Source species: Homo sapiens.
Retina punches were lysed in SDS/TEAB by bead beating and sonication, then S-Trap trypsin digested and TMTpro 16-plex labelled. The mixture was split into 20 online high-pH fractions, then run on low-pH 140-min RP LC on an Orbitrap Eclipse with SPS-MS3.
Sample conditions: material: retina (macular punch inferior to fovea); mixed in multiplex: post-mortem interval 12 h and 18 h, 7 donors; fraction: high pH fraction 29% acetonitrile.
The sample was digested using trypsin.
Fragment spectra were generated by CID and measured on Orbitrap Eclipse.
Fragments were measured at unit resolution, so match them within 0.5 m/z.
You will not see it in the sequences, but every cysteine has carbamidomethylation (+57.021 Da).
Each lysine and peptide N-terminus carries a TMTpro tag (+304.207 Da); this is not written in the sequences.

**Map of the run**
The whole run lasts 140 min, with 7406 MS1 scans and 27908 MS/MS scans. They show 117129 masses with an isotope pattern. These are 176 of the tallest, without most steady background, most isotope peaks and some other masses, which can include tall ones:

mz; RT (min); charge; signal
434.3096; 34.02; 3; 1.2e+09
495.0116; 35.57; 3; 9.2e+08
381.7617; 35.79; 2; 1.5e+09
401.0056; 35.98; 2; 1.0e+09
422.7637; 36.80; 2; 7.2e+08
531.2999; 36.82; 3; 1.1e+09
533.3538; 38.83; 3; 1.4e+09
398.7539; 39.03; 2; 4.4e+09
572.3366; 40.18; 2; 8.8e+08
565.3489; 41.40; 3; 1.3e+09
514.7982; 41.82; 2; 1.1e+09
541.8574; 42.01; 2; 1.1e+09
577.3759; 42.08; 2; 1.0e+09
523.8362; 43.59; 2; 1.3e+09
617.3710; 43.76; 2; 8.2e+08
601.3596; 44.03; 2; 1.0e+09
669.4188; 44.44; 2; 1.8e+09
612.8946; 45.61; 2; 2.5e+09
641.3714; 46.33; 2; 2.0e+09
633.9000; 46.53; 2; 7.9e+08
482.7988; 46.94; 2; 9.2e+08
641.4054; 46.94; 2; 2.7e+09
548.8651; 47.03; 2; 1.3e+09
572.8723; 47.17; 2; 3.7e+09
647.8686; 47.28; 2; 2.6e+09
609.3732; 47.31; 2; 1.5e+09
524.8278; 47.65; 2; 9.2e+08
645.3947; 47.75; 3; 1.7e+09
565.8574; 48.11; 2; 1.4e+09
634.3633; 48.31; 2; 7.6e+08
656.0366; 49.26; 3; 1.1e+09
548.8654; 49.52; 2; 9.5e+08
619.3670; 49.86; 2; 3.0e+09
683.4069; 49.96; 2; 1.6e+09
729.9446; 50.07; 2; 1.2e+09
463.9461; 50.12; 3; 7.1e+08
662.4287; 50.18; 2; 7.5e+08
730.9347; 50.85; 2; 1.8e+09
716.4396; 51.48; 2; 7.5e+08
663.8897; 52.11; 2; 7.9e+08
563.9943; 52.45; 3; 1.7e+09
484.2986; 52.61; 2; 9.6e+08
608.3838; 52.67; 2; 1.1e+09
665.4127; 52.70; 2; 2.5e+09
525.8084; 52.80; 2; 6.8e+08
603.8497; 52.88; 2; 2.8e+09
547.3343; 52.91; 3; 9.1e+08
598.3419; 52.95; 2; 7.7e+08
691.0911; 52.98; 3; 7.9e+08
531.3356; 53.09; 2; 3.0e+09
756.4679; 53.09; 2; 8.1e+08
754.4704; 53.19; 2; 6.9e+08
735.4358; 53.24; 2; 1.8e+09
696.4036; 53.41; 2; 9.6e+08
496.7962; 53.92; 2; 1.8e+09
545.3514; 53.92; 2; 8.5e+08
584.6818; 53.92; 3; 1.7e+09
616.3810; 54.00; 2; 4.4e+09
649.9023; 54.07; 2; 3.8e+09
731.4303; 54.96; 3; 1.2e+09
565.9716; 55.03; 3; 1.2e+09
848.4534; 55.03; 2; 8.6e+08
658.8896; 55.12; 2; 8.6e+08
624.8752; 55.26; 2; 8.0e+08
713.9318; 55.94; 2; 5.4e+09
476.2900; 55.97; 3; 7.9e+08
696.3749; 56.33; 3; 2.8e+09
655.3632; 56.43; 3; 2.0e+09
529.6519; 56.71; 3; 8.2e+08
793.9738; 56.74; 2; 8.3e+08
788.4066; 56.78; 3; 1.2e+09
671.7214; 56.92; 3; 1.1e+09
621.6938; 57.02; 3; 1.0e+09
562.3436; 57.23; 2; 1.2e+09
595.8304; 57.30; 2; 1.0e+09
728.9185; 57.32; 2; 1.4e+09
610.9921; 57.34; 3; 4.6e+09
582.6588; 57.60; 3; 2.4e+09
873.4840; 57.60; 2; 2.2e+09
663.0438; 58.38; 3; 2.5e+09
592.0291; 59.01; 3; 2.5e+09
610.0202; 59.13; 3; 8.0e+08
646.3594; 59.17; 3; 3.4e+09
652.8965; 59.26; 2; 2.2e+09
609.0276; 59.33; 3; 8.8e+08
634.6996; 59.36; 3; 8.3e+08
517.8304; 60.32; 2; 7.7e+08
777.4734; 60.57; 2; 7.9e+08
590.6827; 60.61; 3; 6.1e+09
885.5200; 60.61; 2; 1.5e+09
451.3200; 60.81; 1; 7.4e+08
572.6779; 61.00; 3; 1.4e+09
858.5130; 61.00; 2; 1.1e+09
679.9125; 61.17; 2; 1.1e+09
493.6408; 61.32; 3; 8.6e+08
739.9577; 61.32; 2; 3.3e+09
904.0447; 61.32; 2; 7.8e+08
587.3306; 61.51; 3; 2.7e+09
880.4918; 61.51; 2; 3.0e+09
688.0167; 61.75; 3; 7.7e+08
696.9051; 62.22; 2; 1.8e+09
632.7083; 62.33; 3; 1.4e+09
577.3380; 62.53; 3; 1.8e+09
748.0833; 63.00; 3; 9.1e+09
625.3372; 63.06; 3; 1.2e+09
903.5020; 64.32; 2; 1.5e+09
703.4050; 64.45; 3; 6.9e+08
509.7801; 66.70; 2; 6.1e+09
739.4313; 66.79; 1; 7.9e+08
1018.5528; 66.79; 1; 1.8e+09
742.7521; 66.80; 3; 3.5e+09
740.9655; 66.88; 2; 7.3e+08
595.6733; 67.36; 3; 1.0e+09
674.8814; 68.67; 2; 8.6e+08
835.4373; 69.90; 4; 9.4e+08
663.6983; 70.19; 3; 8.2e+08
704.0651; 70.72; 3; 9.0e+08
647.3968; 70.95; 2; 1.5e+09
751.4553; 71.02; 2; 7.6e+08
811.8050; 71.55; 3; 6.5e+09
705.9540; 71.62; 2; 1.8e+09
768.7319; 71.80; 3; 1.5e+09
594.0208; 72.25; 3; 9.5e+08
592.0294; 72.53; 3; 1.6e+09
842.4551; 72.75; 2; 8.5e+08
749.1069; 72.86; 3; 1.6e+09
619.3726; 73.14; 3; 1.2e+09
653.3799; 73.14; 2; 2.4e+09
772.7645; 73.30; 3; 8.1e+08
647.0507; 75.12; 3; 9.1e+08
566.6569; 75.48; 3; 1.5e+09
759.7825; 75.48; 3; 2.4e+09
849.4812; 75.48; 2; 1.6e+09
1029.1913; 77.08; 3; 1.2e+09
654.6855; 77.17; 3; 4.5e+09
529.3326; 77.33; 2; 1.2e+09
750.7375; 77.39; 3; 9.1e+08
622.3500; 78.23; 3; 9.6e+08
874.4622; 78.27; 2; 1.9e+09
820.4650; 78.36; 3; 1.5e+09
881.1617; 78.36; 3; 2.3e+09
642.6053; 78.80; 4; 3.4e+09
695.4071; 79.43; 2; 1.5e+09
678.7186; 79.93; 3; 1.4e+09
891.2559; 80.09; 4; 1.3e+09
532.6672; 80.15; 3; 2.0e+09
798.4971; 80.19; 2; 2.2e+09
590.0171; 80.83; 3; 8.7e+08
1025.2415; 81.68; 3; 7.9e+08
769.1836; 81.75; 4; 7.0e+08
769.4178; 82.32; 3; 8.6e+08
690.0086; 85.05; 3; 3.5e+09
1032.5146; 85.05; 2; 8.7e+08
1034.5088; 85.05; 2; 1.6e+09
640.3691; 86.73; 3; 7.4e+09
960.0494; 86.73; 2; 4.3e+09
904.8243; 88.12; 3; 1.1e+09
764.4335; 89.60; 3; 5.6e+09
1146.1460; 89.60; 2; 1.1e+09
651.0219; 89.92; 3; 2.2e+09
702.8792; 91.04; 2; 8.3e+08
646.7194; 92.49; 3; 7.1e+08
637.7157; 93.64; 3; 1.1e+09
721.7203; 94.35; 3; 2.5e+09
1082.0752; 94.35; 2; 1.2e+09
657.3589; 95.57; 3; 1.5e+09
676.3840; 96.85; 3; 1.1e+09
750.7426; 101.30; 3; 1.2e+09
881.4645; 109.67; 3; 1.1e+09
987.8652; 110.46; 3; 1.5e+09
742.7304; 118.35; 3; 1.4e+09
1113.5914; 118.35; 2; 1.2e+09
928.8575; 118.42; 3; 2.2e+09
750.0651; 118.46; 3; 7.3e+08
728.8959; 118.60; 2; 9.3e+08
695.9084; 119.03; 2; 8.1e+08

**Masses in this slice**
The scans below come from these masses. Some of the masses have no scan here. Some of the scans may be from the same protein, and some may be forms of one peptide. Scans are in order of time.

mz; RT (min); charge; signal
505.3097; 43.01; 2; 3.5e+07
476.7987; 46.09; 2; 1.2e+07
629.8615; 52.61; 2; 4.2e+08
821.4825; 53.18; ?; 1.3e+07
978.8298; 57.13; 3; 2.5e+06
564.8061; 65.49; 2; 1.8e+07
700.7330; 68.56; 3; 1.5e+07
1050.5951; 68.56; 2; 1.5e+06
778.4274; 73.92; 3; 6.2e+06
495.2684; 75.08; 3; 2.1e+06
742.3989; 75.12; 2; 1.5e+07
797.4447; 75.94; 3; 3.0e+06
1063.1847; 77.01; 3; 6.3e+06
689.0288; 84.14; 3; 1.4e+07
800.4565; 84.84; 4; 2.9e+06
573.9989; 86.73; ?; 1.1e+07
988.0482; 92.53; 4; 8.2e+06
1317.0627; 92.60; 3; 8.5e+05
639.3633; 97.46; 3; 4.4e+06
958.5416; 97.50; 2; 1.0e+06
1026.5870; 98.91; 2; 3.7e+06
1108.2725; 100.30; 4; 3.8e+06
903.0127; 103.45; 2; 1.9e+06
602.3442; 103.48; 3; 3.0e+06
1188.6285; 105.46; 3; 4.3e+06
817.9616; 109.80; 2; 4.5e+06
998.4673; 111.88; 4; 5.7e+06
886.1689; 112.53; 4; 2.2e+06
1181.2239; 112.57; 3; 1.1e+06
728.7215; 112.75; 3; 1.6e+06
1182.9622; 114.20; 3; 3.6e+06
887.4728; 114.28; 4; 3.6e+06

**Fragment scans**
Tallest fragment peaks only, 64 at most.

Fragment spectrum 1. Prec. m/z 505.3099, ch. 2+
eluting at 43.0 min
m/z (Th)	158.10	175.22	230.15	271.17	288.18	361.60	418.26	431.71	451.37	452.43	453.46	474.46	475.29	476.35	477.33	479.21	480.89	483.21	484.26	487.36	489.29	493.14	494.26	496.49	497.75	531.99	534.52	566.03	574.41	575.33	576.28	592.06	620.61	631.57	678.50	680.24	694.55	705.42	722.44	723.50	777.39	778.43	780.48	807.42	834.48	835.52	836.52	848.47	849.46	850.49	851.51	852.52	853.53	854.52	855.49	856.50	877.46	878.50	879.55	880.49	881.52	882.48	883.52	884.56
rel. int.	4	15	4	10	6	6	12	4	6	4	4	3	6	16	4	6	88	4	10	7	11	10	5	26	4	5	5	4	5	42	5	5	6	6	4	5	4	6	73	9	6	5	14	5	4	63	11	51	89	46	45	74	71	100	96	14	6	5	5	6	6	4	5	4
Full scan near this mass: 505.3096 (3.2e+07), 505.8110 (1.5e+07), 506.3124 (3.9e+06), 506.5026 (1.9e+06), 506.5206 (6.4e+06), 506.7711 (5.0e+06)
Ions assigned: nothing assigned
Call: unknown

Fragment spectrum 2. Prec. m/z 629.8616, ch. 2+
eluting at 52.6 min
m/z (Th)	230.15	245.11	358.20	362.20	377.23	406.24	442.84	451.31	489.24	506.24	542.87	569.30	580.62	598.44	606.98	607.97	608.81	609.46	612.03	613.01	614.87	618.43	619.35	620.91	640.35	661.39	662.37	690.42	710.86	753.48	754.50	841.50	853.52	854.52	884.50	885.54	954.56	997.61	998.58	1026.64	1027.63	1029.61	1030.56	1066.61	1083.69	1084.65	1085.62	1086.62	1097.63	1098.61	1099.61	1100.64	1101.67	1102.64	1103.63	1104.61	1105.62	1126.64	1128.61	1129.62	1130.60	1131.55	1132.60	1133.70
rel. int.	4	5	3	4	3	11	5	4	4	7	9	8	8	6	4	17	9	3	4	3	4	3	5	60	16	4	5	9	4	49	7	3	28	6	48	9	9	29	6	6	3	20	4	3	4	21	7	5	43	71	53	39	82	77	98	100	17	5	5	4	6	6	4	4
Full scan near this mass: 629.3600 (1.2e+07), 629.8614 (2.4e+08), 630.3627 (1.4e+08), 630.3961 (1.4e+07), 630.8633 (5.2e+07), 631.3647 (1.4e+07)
Ions assigned: 506.24 (y4) | 619.35 (y5) | 690.42 (y6) | 853.52 (y7) | 406.24 (b1) | 569.30 (b2) | 640.35 (b3) | 753.48 (b4) | 884.50 (b5) | 997.61 (b6) | 1084.65 (b7) | 245.11 (y2-NH3) | 358.20 (y3-NH3) | 489.24 (y4-NH3) | 1066.61 (b7-H2O) | 620.91 (p-H2O^2) | 754.50 (b4 isotope) | 854.52 (y7 isotope) | 885.54 (b5 isotope) | 998.58 (b6 isotope) | 1085.62 (b7 isotope)
Call: TYAIMISR 0.99

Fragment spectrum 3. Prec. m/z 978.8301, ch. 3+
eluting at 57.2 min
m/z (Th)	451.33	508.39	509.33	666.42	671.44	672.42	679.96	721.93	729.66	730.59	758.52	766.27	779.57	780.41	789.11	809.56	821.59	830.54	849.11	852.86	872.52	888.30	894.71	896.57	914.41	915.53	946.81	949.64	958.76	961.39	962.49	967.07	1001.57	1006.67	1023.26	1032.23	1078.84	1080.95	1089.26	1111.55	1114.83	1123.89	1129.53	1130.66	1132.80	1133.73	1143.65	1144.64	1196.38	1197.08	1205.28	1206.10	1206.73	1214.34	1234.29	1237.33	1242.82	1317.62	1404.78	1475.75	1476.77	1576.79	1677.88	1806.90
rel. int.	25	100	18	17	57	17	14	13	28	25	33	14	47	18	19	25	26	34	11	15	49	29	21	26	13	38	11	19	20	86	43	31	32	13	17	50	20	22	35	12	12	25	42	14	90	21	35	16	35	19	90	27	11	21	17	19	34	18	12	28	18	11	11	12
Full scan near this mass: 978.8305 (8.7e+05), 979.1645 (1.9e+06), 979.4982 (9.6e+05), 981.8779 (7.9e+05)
Ions assigned: 451.33 (y1) | 508.39 (y2) | 671.44 (y3) | 758.52 (y4) | 872.52 (y5) | 1001.57 (y6) | 1129.53 (y7) | 679.96 (y9^2) | 766.27 (y11^2) | 809.56 (y12^2) | 852.86 (y13^2) | 896.57 (y14^2) | 1006.67 (y16^2) | 1078.84 (y18^2) | 1237.33 (y21^2) | 666.42 (b3) | 779.57 (b4) | 1143.65 (b8) | 1317.62 (b10) | 1404.78 (b11) | 1475.75 (b12) | 1576.79 (b13) | 789.11 (b13^2) | 1677.88 (b14) | 1032.23 (b17^2) | 1089.26 (b18^2) | 1132.80 (b19^2) | 1214.34 (b20^2) | 1242.82 (b21^2) | 1111.55 (y7-H2O) | 830.54 (b14-H2O^2) | 894.71 (b15-H2O^2) | 958.76 (b16-H2O^2) | 1023.26 (b17-H2O^2) | 1205.28 (b20-H2O^2) | 509.33 (y2 isotope) | 672.42 (y3 isotope) | 780.41 (b4 isotope) | 1130.66 (y7 isotope) | 1144.64 (b8 isotope) | 1476.77 (b12 isotope)
Call: R(cit)GFLGSGYSSSATTQQENSYGK 0.90

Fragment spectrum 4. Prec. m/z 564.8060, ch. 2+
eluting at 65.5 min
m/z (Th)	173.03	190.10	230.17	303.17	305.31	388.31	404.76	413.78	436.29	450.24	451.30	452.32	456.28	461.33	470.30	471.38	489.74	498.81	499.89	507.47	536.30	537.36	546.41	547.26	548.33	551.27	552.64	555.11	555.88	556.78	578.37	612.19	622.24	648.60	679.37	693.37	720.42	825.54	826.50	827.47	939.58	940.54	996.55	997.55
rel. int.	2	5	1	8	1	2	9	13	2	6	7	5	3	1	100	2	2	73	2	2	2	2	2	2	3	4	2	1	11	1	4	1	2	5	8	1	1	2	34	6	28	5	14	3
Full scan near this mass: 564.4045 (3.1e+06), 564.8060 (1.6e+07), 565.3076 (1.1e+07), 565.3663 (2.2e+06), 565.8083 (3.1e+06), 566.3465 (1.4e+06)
Ions assigned: 190.10 (y2) | 303.17 (y3) | 450.24 (y4) | 551.27 (y5) | 436.29 (b1) | 507.47 (b2) | 578.37 (b3) | 679.37 (b4) | 826.50 (b5) | 939.58 (b6) | 996.55 (b7) | 173.03 (y2-NH3) | 555.88 (p-H2O^2) | 827.47 (b5 isotope) | 940.54 (b6 isotope) | 997.55 (b7 isotope)
Call: MAATFIGN 0.99

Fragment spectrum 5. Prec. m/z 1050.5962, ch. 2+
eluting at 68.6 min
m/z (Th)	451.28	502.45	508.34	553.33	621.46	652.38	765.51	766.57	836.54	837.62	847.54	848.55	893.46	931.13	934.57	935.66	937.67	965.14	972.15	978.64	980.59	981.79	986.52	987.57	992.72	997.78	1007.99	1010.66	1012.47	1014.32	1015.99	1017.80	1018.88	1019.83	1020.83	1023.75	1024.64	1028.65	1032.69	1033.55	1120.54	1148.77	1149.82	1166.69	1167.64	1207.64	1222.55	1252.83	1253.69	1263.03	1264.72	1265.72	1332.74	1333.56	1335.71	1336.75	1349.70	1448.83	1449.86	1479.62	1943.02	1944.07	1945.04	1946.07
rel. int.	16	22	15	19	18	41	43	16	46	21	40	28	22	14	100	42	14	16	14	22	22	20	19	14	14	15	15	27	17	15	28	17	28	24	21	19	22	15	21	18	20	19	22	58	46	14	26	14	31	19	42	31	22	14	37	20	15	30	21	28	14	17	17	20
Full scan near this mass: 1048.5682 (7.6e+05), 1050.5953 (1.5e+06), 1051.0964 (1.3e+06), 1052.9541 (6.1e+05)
Ions assigned: 451.28 (y1) | 508.34 (y2) | 621.46 (y3) | 847.54 (y5) | 934.57 (y6) | 1120.54 (y8) | 1207.64 (y9) | 1264.72 (y10) | 1335.71 (y11) | 1448.83 (y12) | 553.33 (b2) | 652.38 (b3) | 765.51 (b4) | 836.54 (b5) | 893.46 (b6) | 980.59 (b7) | 1166.69 (b9) | 1253.69 (b10) | 1332.74 (b11-H2O) | 766.57 (b4 isotope) | 837.62 (b5 isotope) | 935.66 (y6 isotope) | 1167.64 (b9 isotope) | 1265.72 (y10 isotope) | 1333.56 (b11-H2O isotope) | 1336.75 (y11 isotope) | 1449.86 (y12 isotope)
Call: TFVLAGSADSPELGK 0.99

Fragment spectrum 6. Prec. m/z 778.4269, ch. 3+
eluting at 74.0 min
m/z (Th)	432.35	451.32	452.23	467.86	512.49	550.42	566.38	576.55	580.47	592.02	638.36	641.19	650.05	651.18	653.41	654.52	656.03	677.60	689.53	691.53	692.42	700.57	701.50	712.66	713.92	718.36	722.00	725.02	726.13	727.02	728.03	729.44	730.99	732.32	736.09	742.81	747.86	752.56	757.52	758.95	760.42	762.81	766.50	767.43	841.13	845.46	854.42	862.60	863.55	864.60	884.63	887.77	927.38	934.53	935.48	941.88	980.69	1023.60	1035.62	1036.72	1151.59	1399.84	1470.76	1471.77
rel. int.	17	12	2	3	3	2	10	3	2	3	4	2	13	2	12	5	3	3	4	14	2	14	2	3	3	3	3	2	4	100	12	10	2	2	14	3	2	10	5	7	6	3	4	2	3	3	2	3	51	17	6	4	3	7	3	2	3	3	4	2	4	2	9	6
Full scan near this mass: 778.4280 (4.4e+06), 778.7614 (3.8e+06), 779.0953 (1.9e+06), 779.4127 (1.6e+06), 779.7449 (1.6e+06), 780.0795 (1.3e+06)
Ions assigned: 451.32 (y1) | 566.38 (y2) | 653.41 (y3) | 766.50 (y4) | 863.55 (y5) | 432.35 (y5^2) | 934.53 (y6) | 467.86 (y6^2) | 1035.62 (y7) | 592.02 (y8^2) | 656.03 (y9^2) | 712.66 (y10^2) | 638.36 (b3) | 1023.60 (b7) | 1151.59 (b8) | 650.05 (b9^2) | 1399.84 (b10) | 700.57 (b10^2) | 1470.76 (b11) | 736.09 (b11^2) | 841.13 (b13^2) | 884.63 (b14^2) | 691.53 (b10-H2O^2) | 727.02 (b11-H2O^2) | 452.23 (y1 isotope) | 654.52 (y3 isotope) | 864.60 (y5 isotope) | 935.48 (y6 isotope) | 1036.72 (y7 isotope) | 1471.77 (b11 isotope)
Call: EGFSGQIQFTAPLSDK 0.99

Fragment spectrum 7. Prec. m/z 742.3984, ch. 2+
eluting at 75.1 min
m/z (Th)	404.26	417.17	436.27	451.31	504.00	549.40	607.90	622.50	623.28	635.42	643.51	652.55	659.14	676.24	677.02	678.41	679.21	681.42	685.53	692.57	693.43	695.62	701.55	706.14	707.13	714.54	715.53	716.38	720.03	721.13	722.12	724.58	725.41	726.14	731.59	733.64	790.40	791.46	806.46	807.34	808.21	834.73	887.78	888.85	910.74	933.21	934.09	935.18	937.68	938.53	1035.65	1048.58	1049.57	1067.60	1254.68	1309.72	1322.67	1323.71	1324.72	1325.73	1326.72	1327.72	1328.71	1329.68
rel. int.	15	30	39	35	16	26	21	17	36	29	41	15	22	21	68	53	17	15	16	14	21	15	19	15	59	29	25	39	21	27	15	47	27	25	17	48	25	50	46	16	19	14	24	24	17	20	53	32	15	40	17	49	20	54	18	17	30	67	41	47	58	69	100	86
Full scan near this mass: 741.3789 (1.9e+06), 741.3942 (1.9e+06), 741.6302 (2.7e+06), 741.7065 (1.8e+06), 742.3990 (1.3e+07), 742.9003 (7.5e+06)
Ions assigned: 417.17 (y3) | 693.43 (y5) | 806.46 (y6) | 1048.58 (y8) | 436.27 (b1) | 549.40 (b2) | 678.41 (b3) | 791.46 (b4) | 938.53 (b5) | 1067.60 (b6) | 1309.72 (b8) | 733.64 (p-H2O^2) | 807.34 (y6 isotope)
Call: MLELFEQNR 0.99

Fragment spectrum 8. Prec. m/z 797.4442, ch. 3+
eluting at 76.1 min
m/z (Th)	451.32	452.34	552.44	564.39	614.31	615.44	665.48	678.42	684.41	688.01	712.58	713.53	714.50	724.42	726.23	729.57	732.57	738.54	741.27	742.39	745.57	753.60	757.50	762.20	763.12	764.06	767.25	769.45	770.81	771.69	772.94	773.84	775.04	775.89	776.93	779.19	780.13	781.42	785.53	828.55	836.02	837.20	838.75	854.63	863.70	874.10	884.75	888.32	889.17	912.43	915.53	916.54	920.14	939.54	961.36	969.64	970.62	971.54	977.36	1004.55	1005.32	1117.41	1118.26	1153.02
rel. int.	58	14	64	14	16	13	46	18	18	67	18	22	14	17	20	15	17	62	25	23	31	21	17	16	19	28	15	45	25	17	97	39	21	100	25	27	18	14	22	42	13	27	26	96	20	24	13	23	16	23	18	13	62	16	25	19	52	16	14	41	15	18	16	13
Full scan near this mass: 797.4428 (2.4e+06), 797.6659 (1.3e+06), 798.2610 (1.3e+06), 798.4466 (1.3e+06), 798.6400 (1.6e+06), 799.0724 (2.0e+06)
Ions assigned: nothing assigned
Call: unassigned

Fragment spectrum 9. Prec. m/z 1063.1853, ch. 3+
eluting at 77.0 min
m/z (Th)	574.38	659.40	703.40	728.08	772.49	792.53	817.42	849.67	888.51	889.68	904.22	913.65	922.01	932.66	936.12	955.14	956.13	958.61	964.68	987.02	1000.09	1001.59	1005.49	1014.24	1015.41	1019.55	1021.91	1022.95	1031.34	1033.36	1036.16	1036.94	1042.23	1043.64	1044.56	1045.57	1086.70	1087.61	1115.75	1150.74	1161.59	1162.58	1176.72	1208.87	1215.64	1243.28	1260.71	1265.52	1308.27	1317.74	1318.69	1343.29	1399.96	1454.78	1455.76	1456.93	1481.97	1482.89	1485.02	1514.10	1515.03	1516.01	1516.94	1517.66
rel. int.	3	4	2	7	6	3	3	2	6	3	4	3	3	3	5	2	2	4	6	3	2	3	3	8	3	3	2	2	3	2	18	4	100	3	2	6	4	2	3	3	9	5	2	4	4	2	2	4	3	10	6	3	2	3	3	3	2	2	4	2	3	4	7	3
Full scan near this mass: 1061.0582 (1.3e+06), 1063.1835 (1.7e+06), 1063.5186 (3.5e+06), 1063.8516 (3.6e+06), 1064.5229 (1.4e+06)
Ions assigned: 574.38 (y5) | 703.40 (y6) | 817.42 (y7) | 888.51 (y8) | 1001.59 (y9) | 1161.59 (y10) | 1260.71 (y11) | 1317.74 (y12) | 1454.78 (y13) | 728.08 (y13^2) | 792.53 (y14^2) | 913.65 (y17^2) | 987.02 (y18^2) | 659.40 (b3) | 772.49 (b4) | 958.61 (b5) | 1086.70 (b7) | 1215.64 (b8) | 936.12 (b14^2) | 1014.24 (b16^2) | 1343.29 (b22^2) | 889.68 (y8 isotope) | 1087.61 (b7 isotope) | 1162.58 (y10 isotope) | 1318.69 (y12 isotope) | 1455.76 (y13 isotope)
Call: PAWLWGAEM(ox)GANEHGVCIANEAINTR 0.99

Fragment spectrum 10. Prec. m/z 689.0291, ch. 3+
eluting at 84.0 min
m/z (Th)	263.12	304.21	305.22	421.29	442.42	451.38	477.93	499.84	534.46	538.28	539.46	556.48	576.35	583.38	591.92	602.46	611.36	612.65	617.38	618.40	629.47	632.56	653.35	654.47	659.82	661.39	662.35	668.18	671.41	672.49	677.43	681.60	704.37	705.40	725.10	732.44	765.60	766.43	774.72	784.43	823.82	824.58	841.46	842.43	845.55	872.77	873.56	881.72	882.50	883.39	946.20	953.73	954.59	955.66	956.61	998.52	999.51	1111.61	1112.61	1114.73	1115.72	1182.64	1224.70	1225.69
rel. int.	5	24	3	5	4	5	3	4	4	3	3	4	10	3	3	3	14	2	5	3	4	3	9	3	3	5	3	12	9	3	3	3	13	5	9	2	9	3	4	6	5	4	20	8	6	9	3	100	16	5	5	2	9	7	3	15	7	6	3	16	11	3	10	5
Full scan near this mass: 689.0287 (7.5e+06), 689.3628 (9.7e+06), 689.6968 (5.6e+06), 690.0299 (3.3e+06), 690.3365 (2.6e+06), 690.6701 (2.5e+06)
Ions assigned: 304.21 (y2) | 617.38 (y5) | 704.37 (y6) | 841.46 (y7) | 421.29 (y7^2) | 954.59 (y8) | 477.93 (y8^2) | 534.46 (y9^2) | 1182.64 (y10) | 591.92 (y10^2) | 845.55 (y14^2) | 653.35 (b3) | 784.43 (b4) | 998.52 (b6) | 1111.61 (b7) | 556.48 (b7^2) | 1224.70 (b8) | 681.60 (b9^2) | 725.10 (b10^2) | 881.72 (b13^2) | 946.20 (b14^2) | 765.60 (b11-H2O^2) | 872.77 (b13-H2O^2) | 654.47 (b3 isotope) | 705.40 (y6 isotope) | 842.43 (y7 isotope) | 955.66 (y8 isotope) | 999.51 (b6 isotope) | 1112.61 (b7 isotope) | 1225.69 (b8 isotope)
Call: AYNMVDIIHSVVDER 0.99

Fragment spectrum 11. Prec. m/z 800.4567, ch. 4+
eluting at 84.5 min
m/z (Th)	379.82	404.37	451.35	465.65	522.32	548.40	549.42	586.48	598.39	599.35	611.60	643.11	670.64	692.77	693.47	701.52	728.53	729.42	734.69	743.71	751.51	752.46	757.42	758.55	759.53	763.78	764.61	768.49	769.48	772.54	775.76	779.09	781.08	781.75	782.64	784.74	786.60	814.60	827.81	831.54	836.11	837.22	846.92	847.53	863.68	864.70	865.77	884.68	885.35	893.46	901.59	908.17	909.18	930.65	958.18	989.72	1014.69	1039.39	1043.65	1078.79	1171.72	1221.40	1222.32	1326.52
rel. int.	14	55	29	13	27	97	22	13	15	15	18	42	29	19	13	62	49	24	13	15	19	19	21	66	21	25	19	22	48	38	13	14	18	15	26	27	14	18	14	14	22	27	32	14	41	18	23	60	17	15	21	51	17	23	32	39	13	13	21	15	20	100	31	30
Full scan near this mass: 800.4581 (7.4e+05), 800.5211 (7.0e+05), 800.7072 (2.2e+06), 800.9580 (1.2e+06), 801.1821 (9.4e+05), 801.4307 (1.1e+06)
Ions assigned: 451.35 (y1) | 548.40 (y2) | 758.55 (y4) | 379.82 (y4^2) | 611.60 (y8^2) | 728.53 (y10^2) | 836.11 (y13^2) | 893.46 (y14^2) | 958.18 (y15^2) | 1014.69 (y16^2) | 1078.79 (y17^2) | 757.42 (y18^3) | 831.54 (b5) | 930.65 (b6) | 1043.65 (b7) | 837.22 (b13^2) | 908.17 (b15^2) | 989.72 (b16^2) | 1039.39 (b17^2) | 1221.40 (b20^2) | 1326.52 (b22^2) | 863.68 (b14-H2O^2) | 1171.72 (b8 or b19^2) | 549.42 (y2 isotope) | 759.53 (y4 isotope)
Call: LIDGQVIQLEDGSAAYVQHVPIPK 0.99

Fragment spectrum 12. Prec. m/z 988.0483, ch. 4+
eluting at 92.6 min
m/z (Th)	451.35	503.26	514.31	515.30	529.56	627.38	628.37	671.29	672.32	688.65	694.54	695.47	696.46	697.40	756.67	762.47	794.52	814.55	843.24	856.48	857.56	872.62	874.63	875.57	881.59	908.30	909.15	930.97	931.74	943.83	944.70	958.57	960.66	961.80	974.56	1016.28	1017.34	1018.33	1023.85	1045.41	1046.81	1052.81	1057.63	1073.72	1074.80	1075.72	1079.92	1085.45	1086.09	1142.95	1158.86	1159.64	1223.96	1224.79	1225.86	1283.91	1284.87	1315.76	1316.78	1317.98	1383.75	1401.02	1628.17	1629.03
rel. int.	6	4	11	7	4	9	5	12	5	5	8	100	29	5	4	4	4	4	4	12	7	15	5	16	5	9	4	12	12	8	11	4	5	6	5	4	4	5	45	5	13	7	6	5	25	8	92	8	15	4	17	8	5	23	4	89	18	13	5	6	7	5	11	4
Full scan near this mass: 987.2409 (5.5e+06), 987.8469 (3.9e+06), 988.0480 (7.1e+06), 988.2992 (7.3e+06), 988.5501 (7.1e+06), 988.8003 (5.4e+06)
Ions assigned: 451.35 (y1) | 695.47 (y3) | 794.52 (y4) | 1383.75 (y9) | 1045.41 (y13^2) | 1317.98 (y18^2) | 503.26 (b2) | 958.57 (b6) | 1057.63 (b7) | 1315.76 (b9) | 930.97 (b14^2) | 974.56 (b15^2) | 1283.91 (b18^2) | 1628.17 (b24^2) | 872.62 (b13-H2O^2) | 1086.09 (y14-NH3^2 or y14-H2O^2) | 696.46 (y3 isotope) | 1316.78 (b9 isotope)
Call: VVNVEIVEEPVSYVSGEKPEEFSVPFK 0.90

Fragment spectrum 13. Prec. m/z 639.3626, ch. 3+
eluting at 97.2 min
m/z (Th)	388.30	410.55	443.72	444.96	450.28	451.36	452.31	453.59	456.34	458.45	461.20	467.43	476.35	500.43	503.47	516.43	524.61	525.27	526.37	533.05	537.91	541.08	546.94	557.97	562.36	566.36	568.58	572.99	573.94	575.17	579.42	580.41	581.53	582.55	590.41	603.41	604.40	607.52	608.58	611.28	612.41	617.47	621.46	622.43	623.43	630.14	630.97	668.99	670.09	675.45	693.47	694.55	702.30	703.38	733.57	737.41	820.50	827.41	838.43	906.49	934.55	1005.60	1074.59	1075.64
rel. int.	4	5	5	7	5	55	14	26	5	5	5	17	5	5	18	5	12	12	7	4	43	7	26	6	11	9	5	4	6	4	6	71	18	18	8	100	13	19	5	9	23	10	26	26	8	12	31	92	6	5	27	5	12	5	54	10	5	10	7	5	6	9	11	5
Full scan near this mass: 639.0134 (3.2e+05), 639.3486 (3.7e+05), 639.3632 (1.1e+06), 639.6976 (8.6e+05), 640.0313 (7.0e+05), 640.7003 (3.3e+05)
Ions assigned: 451.36 (y1) | 580.41 (y2) | 693.47 (y3) | 456.34 (y5^2) | 906.49 (b5) | 1005.60 (b6) | 503.47 (b6^2) | 546.94 (b7^2) | 612.41 (b8^2) | 668.99 (b9^2) | 733.57 (b10^2) | 675.45 (y3-H2O) | 1074.59 (b7-H2O) | 537.91 (b7-H2O^2) | 603.41 (b8-H2O^2) | 562.36 (y7^2 or y2-H2O) | 452.31 (y1 isotope) | 581.53 (y2 isotope) | 694.55 (y3 isotope) | 1075.64 (b7-H2O isotope)
Call: VEMEIVSMLEK 0.99

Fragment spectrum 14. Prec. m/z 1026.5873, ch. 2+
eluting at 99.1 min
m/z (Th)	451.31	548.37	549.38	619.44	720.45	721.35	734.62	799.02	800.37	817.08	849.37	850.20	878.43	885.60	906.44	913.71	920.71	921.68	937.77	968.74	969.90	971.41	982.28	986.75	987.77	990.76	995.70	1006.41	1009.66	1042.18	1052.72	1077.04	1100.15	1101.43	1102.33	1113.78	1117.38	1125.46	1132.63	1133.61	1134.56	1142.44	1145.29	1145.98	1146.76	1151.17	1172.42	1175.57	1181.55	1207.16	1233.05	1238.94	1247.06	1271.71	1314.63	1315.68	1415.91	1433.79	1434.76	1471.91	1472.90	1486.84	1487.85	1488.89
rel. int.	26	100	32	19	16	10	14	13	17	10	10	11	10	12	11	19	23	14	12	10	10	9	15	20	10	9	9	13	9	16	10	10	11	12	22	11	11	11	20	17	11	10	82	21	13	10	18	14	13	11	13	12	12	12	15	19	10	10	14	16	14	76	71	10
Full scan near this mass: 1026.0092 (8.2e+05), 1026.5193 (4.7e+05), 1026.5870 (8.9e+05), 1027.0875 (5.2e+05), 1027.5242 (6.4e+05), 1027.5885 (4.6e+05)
Ions assigned: nothing assigned
Call: no peptide assigned

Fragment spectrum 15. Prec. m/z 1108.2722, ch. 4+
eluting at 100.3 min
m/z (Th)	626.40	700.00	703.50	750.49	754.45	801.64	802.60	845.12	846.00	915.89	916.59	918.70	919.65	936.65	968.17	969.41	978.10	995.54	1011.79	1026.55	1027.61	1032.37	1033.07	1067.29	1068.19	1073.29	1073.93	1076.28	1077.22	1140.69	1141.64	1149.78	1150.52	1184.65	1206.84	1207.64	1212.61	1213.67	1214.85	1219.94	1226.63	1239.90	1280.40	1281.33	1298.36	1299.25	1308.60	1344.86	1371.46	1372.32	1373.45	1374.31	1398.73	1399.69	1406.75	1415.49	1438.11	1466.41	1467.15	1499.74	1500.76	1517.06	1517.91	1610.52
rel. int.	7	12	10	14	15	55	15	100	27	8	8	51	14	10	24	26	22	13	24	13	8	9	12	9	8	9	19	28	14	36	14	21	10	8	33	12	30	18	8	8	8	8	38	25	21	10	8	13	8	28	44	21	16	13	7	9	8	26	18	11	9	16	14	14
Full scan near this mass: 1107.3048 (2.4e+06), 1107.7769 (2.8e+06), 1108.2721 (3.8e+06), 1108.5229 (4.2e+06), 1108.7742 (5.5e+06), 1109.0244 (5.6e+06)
Ions assigned: 703.50 (y10^2) | 801.64 (y12^2) | 845.12 (y13^2) | 918.70 (y14^2) | 968.17 (y15^2) | 1076.28 (y17^2) | 1149.78 (y18^2) | 1206.84 (y19^2) | 1280.40 (y20^2) | 1344.86 (y21^2) | 1373.45 (y22^2) | 915.89 (y22^3) | 1438.11 (y23^2) | 1466.41 (y24^2) | 978.10 (y24^3) | 1517.06 (y25^2) | 1011.79 (y25^3) | 626.40 (b3) | 754.45 (b4) | 969.41 (b6) | 1026.55 (b7) | 1212.61 (b8) | 1398.73 (b9) | 1499.74 (b10) | 1140.69 (b17^2) | 1298.36 (b20^2) | 1415.49 (b22^2) | 1027.61 (b7 isotope) | 1213.67 (b8 isotope) | 1399.69 (b9 isotope) | 1500.76 (b10 isotope)
Call: SYAQSQGWWTGEGEFNFSEVFSPVEDHLDCGAGK 0.99

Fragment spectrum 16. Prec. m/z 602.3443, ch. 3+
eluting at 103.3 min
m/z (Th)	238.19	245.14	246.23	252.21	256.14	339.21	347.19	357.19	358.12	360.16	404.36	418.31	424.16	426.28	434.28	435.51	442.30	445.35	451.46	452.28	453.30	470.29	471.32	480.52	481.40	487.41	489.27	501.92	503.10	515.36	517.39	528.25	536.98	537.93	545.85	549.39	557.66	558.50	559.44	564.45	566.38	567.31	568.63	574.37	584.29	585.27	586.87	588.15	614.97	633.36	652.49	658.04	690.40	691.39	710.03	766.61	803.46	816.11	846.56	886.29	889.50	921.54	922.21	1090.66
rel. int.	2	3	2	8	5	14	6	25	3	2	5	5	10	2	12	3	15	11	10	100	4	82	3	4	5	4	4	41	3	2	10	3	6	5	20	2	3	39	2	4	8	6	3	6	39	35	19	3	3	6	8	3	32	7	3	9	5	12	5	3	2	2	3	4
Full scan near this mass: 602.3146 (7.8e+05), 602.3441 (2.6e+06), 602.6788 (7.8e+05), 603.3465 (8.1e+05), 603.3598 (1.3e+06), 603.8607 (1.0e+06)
Ions assigned: 633.36 (y5) | 690.40 (y6) | 803.46 (y7) | 889.50 (b6) | 445.35 (b6^2) | 501.92 (b7^2) | 558.50 (b8^2) | 586.87 (b9^2) | 652.49 (b10^2) | 710.03 (b11^2) | 766.61 (b12^2) | 816.11 (b13^2) | 256.14 (y2-H2O) | 691.39 (y6 isotope)
Call: AAEIEALLGMDLVR 0.85; alternatively something unlisted 0.15

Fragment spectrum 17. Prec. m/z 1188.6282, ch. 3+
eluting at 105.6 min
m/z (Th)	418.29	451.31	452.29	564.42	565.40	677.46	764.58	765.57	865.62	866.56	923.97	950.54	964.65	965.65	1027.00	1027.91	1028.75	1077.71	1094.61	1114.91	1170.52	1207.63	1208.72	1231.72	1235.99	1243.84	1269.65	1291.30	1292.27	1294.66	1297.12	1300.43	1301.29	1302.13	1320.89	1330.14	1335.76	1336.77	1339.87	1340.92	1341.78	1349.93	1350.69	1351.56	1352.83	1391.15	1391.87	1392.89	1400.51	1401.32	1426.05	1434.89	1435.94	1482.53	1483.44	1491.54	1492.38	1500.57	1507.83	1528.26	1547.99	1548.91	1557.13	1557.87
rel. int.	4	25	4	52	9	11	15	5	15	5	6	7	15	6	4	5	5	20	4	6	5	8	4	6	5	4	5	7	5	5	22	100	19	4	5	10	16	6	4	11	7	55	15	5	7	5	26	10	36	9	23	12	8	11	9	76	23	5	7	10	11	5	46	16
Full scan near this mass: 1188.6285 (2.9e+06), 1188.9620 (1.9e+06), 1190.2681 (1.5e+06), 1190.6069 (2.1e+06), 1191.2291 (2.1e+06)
Ions assigned: 451.31 (y1) | 564.42 (y2) | 677.46 (y3) | 764.58 (y4) | 865.62 (y5) | 964.65 (y6) | 1077.71 (y7) | 1320.89 (y9) | 1391.87 (y10) | 418.29 (b1) | 950.54 (b7) | 1094.61 (b9) | 1207.63 (b10) | 1335.76 (b11) | 1507.83 (b13) | 1243.84 (b22^2) | 1300.43 (b23^2) | 1349.93 (b24^2) | 1400.51 (b25^2) | 1557.13 (b28^2) | 1269.65 (y21-H2O^2) | 1291.30 (b23-H2O^2) | 1340.92 (b24-H2O^2) | 1391.15 (b25-H2O^2) | 1434.89 (b26-H2O^2) | 1491.54 (b27-H2O^2) | 1547.99 (b28-H2O^2) | 452.29 (y1 isotope) | 565.40 (y2 isotope) | 765.57 (y4 isotope) | 866.56 (y5 isotope) | 965.65 (y6 isotope) | 1208.72 (b10 isotope) | 1336.77 (b11 isotope) | 1392.89 (y10 isotope)
Call: LGTSDATGSLQGDSM(ox)TETVAENIVTSILK at M+1 0.98

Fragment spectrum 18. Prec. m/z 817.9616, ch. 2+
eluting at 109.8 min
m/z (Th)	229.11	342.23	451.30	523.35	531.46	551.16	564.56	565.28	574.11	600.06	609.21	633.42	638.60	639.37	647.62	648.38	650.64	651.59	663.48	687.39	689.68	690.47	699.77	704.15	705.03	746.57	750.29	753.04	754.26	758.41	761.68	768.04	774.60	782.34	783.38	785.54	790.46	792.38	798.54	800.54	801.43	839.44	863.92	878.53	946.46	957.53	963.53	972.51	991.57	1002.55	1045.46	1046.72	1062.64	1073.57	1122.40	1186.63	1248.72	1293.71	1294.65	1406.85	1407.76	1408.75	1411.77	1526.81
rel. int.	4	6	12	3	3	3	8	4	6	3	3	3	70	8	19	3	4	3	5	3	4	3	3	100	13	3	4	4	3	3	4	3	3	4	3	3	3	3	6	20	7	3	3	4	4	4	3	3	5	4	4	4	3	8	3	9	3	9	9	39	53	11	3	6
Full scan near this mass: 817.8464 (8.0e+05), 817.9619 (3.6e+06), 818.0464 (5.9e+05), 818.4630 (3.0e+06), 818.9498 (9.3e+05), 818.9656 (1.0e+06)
Ions assigned: 229.11 (y2) | 342.23 (y3) | 972.51 (y9) | 663.48 (b3) | 946.46 (b6) | 1045.46 (b7) | 1293.71 (b9) | 1406.85 (b10) | 800.54 (b5-NH3 or y7-H2O) | 1294.65 (b9 isotope)
Call: MNLPGEVTFLPL 0.75; alternatively something unlisted 0.25

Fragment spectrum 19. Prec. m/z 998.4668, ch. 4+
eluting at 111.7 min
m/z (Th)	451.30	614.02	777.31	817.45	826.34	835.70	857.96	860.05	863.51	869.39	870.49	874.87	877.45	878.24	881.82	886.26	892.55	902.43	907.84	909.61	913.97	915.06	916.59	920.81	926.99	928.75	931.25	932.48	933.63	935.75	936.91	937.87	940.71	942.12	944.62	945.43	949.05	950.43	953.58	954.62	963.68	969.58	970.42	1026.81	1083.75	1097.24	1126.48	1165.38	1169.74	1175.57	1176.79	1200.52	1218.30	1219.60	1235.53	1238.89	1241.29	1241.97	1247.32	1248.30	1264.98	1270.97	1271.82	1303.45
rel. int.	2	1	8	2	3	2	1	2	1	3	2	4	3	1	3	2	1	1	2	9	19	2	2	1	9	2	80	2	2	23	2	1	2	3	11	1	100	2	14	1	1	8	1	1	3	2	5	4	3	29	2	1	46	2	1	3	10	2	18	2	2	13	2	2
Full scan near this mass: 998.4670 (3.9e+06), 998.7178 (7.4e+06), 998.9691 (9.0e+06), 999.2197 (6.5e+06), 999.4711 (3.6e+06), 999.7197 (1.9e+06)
Ions assigned: 916.59 (y24^3) | 969.58 (b15^2) | 1083.75 (b18^2) | 1165.38 (b19^2) | 1238.89 (b20^2) | 1175.57 (b29^3) | 1218.30 (b30^3) | 1247.32 (b31^3) | 1270.97 (b32^3) | 1241.29 (b31-H2O^3 or b31-NH3^3)
Call: EALDVIVSLLEEHGQGGNYFEDANSCHSFQSAY 0.99

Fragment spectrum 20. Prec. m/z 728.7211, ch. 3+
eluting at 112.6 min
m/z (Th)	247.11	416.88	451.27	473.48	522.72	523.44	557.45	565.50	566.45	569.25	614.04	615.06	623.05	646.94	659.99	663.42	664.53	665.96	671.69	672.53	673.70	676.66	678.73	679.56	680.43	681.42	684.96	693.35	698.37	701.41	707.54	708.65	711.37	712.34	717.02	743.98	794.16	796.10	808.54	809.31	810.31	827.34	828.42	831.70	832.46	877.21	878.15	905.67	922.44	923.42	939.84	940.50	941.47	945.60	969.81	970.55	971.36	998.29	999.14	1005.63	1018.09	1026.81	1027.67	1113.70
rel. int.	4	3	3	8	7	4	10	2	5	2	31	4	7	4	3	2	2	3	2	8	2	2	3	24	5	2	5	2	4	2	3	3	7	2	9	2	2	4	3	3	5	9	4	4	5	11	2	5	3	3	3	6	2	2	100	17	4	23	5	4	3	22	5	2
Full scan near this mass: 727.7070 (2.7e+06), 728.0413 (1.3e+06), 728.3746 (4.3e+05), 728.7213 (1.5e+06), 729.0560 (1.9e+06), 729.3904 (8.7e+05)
Ions assigned: 247.11 (y3) | 569.25 (y6) | 698.37 (y7) | 827.34 (y8) | 940.50 (y9) | 832.46 (b5) | 945.60 (b6) | 623.05 (b9^2) | 679.56 (b10^2) | 743.98 (b11^2) | 808.54 (b12^2) | 877.21 (b13^2) | 905.67 (b14^2) | 969.81 (b15^2) | 998.29 (b16^2) | 1026.81 (b17^2) | 810.31 (y8-NH3) | 1113.70 (b8-H2O) | 614.04 (b9-H2O^2) | 828.42 (y8 isotope) | 941.47 (y9 isotope)
Call: EALDVIVSLLEEHGQGGN 0.99

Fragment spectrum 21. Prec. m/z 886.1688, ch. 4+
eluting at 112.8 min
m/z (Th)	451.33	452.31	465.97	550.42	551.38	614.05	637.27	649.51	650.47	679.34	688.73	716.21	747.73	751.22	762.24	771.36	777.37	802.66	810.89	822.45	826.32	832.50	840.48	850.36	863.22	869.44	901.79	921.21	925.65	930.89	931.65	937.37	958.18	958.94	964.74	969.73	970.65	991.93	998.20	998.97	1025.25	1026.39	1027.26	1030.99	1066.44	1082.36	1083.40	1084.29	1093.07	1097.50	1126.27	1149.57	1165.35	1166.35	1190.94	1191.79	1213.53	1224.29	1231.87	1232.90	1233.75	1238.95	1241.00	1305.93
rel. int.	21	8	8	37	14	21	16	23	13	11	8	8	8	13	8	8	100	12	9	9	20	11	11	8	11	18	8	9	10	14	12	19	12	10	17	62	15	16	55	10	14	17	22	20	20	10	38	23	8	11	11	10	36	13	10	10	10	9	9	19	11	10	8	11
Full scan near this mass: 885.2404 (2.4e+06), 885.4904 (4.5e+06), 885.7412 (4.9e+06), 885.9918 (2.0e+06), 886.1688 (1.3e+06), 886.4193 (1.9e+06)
Relative to scan 19, the neutral mass is about 449.19 Da lighter. Shared peaks include scan 19's b15^2, b18^2, b19^2 and b20^2.
Ions assigned: 550.42 (y4) | 637.27 (y5) | 751.22 (y6) | 822.45 (y7) | 937.37 (y8) | 1066.44 (y9) | 1213.53 (y10) | 688.73 (y11^2) | 1093.07 (y19^2) | 1149.57 (y20^2) | 832.50 (b5) | 969.73 (b15^2) | 998.20 (b16^2) | 1083.40 (b18^2) | 1165.35 (b19^2) | 1238.95 (b20^2) | 551.38 (y4 isotope)
Call: EALDVIVSLLEEHGQGGNYFEDANSCHSF 0.98

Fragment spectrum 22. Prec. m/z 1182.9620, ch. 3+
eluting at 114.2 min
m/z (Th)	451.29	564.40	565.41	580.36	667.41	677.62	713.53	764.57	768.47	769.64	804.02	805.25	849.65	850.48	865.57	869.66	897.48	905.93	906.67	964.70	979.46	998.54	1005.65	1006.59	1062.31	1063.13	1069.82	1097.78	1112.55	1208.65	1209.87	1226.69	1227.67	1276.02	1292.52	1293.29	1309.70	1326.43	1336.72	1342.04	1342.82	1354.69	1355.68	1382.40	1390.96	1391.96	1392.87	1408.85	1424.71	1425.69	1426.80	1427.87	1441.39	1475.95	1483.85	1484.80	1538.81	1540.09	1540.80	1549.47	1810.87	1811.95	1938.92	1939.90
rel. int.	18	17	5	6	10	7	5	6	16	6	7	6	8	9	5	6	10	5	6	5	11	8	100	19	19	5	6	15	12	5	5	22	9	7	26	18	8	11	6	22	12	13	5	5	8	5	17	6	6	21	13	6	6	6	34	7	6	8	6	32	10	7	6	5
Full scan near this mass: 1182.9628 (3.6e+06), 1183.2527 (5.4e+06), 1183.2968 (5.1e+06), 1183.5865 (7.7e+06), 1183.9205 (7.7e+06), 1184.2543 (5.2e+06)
Ions assigned: 451.29 (y1) | 564.40 (y2) | 677.62 (y3) | 764.57 (y4) | 865.57 (y5) | 964.70 (y6) | 849.65 (b6) | 1392.87 (b12) | 1292.52 (b23^2) | 1342.04 (b24^2) | 1097.78 (y18-H2O^2) | 1938.92 (b17-NH3) | 1226.69 (b22-H2O^2) | 979.46 (a8) | 565.41 (y2 isotope) | 1939.90 (b17-NH3 isotope)
Call: LGTSDATGSLQGDSMTETVAENIVTSILK 0.90

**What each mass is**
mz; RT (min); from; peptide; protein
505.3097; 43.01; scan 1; unknown; -
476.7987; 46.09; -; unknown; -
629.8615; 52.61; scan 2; TYAIMISR; SCRN1
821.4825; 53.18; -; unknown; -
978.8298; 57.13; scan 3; R(cit)GFLGSGYSSSATTQQENSYGK; SYNM
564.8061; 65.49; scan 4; MAATFIGN; TUBB4A (or a close relative)
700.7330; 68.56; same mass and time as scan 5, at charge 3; TFVLAGSADSPELGK; SYNM
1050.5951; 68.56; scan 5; TFVLAGSADSPELGK; SYNM
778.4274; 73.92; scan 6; EGFSGQIQFTAPLSDK; SYNM
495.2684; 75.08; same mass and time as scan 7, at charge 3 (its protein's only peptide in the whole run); MLELFEQNR; TK2 (rests on one peptide)
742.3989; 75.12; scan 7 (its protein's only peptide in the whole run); MLELFEQNR; TK2 (rests on one peptide)
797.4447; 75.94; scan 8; unknown; -
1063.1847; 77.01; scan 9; PAWLWGAEM(ox)GANEHGVCIANEAINTR; SCRN1
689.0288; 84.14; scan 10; AYNMVDIIHSVVDER; PCCB
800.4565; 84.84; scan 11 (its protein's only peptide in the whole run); LIDGQVIQLEDGSAAYVQHVPIPK; ZNF143 (rests on one peptide)
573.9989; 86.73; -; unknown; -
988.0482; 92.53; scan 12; VVNVEIVEEPVSYVSGEKPEEFSVPFK; SYNM
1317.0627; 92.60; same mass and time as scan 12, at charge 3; VVNVEIVEEPVSYVSGEKPEEFSVPFK; SYNM
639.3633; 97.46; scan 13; VEMEIVSMLEK; TMOD1
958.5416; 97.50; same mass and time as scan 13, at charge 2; VEMEIVSMLEK; TMOD1
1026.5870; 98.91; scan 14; unknown; -
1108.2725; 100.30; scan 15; SYAQSQGWWTGEGEFNFSEVFSPVEDHLDCGAGK; SCRN1
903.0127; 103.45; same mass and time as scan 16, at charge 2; AAEIEALLGMDLVR; SCRN1
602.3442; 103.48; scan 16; AAEIEALLGMDLVR; SCRN1
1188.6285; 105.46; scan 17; LGTSDATGSLQGDSM(ox)TETVAENIVTSILK at M+1; SYNM
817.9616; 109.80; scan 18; MNLPGEVTFLPL (uncertain); SMC3, if the peptide is right
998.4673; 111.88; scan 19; EALDVIVSLLEEHGQGGNYFEDANSCHSFQSAY; SCRN1
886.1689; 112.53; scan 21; EALDVIVSLLEEHGQGGNYFEDANSCHSF; SCRN1
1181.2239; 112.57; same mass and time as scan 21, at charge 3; EALDVIVSLLEEHGQGGNYFEDANSCHSF; SCRN1
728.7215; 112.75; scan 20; EALDVIVSLLEEHGQGGN; SCRN1
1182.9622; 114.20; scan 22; LGTSDATGSLQGDSMTETVAENIVTSILK; SYNM
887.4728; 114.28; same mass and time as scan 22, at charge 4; LGTSDATGSLQGDSMTETVAENIVTSILK; SYNM

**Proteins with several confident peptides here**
- Scans 2, 9, 15, 16, 19, 20 and 21: 7 peptides of Secernin-1 (SCRN1, Q12765). These scans cover residues 65-98, 101-114, 125-157 and 206-239 of its 414 residues.
- Scans 3, 5, 6, 12, 17 and 22: 5 peptides of Synemin (SYNM, O15061). These scans cover residues 396-417, 620-648, 743-769, 1271-1286 and 1426-1440 of its 1565 residues.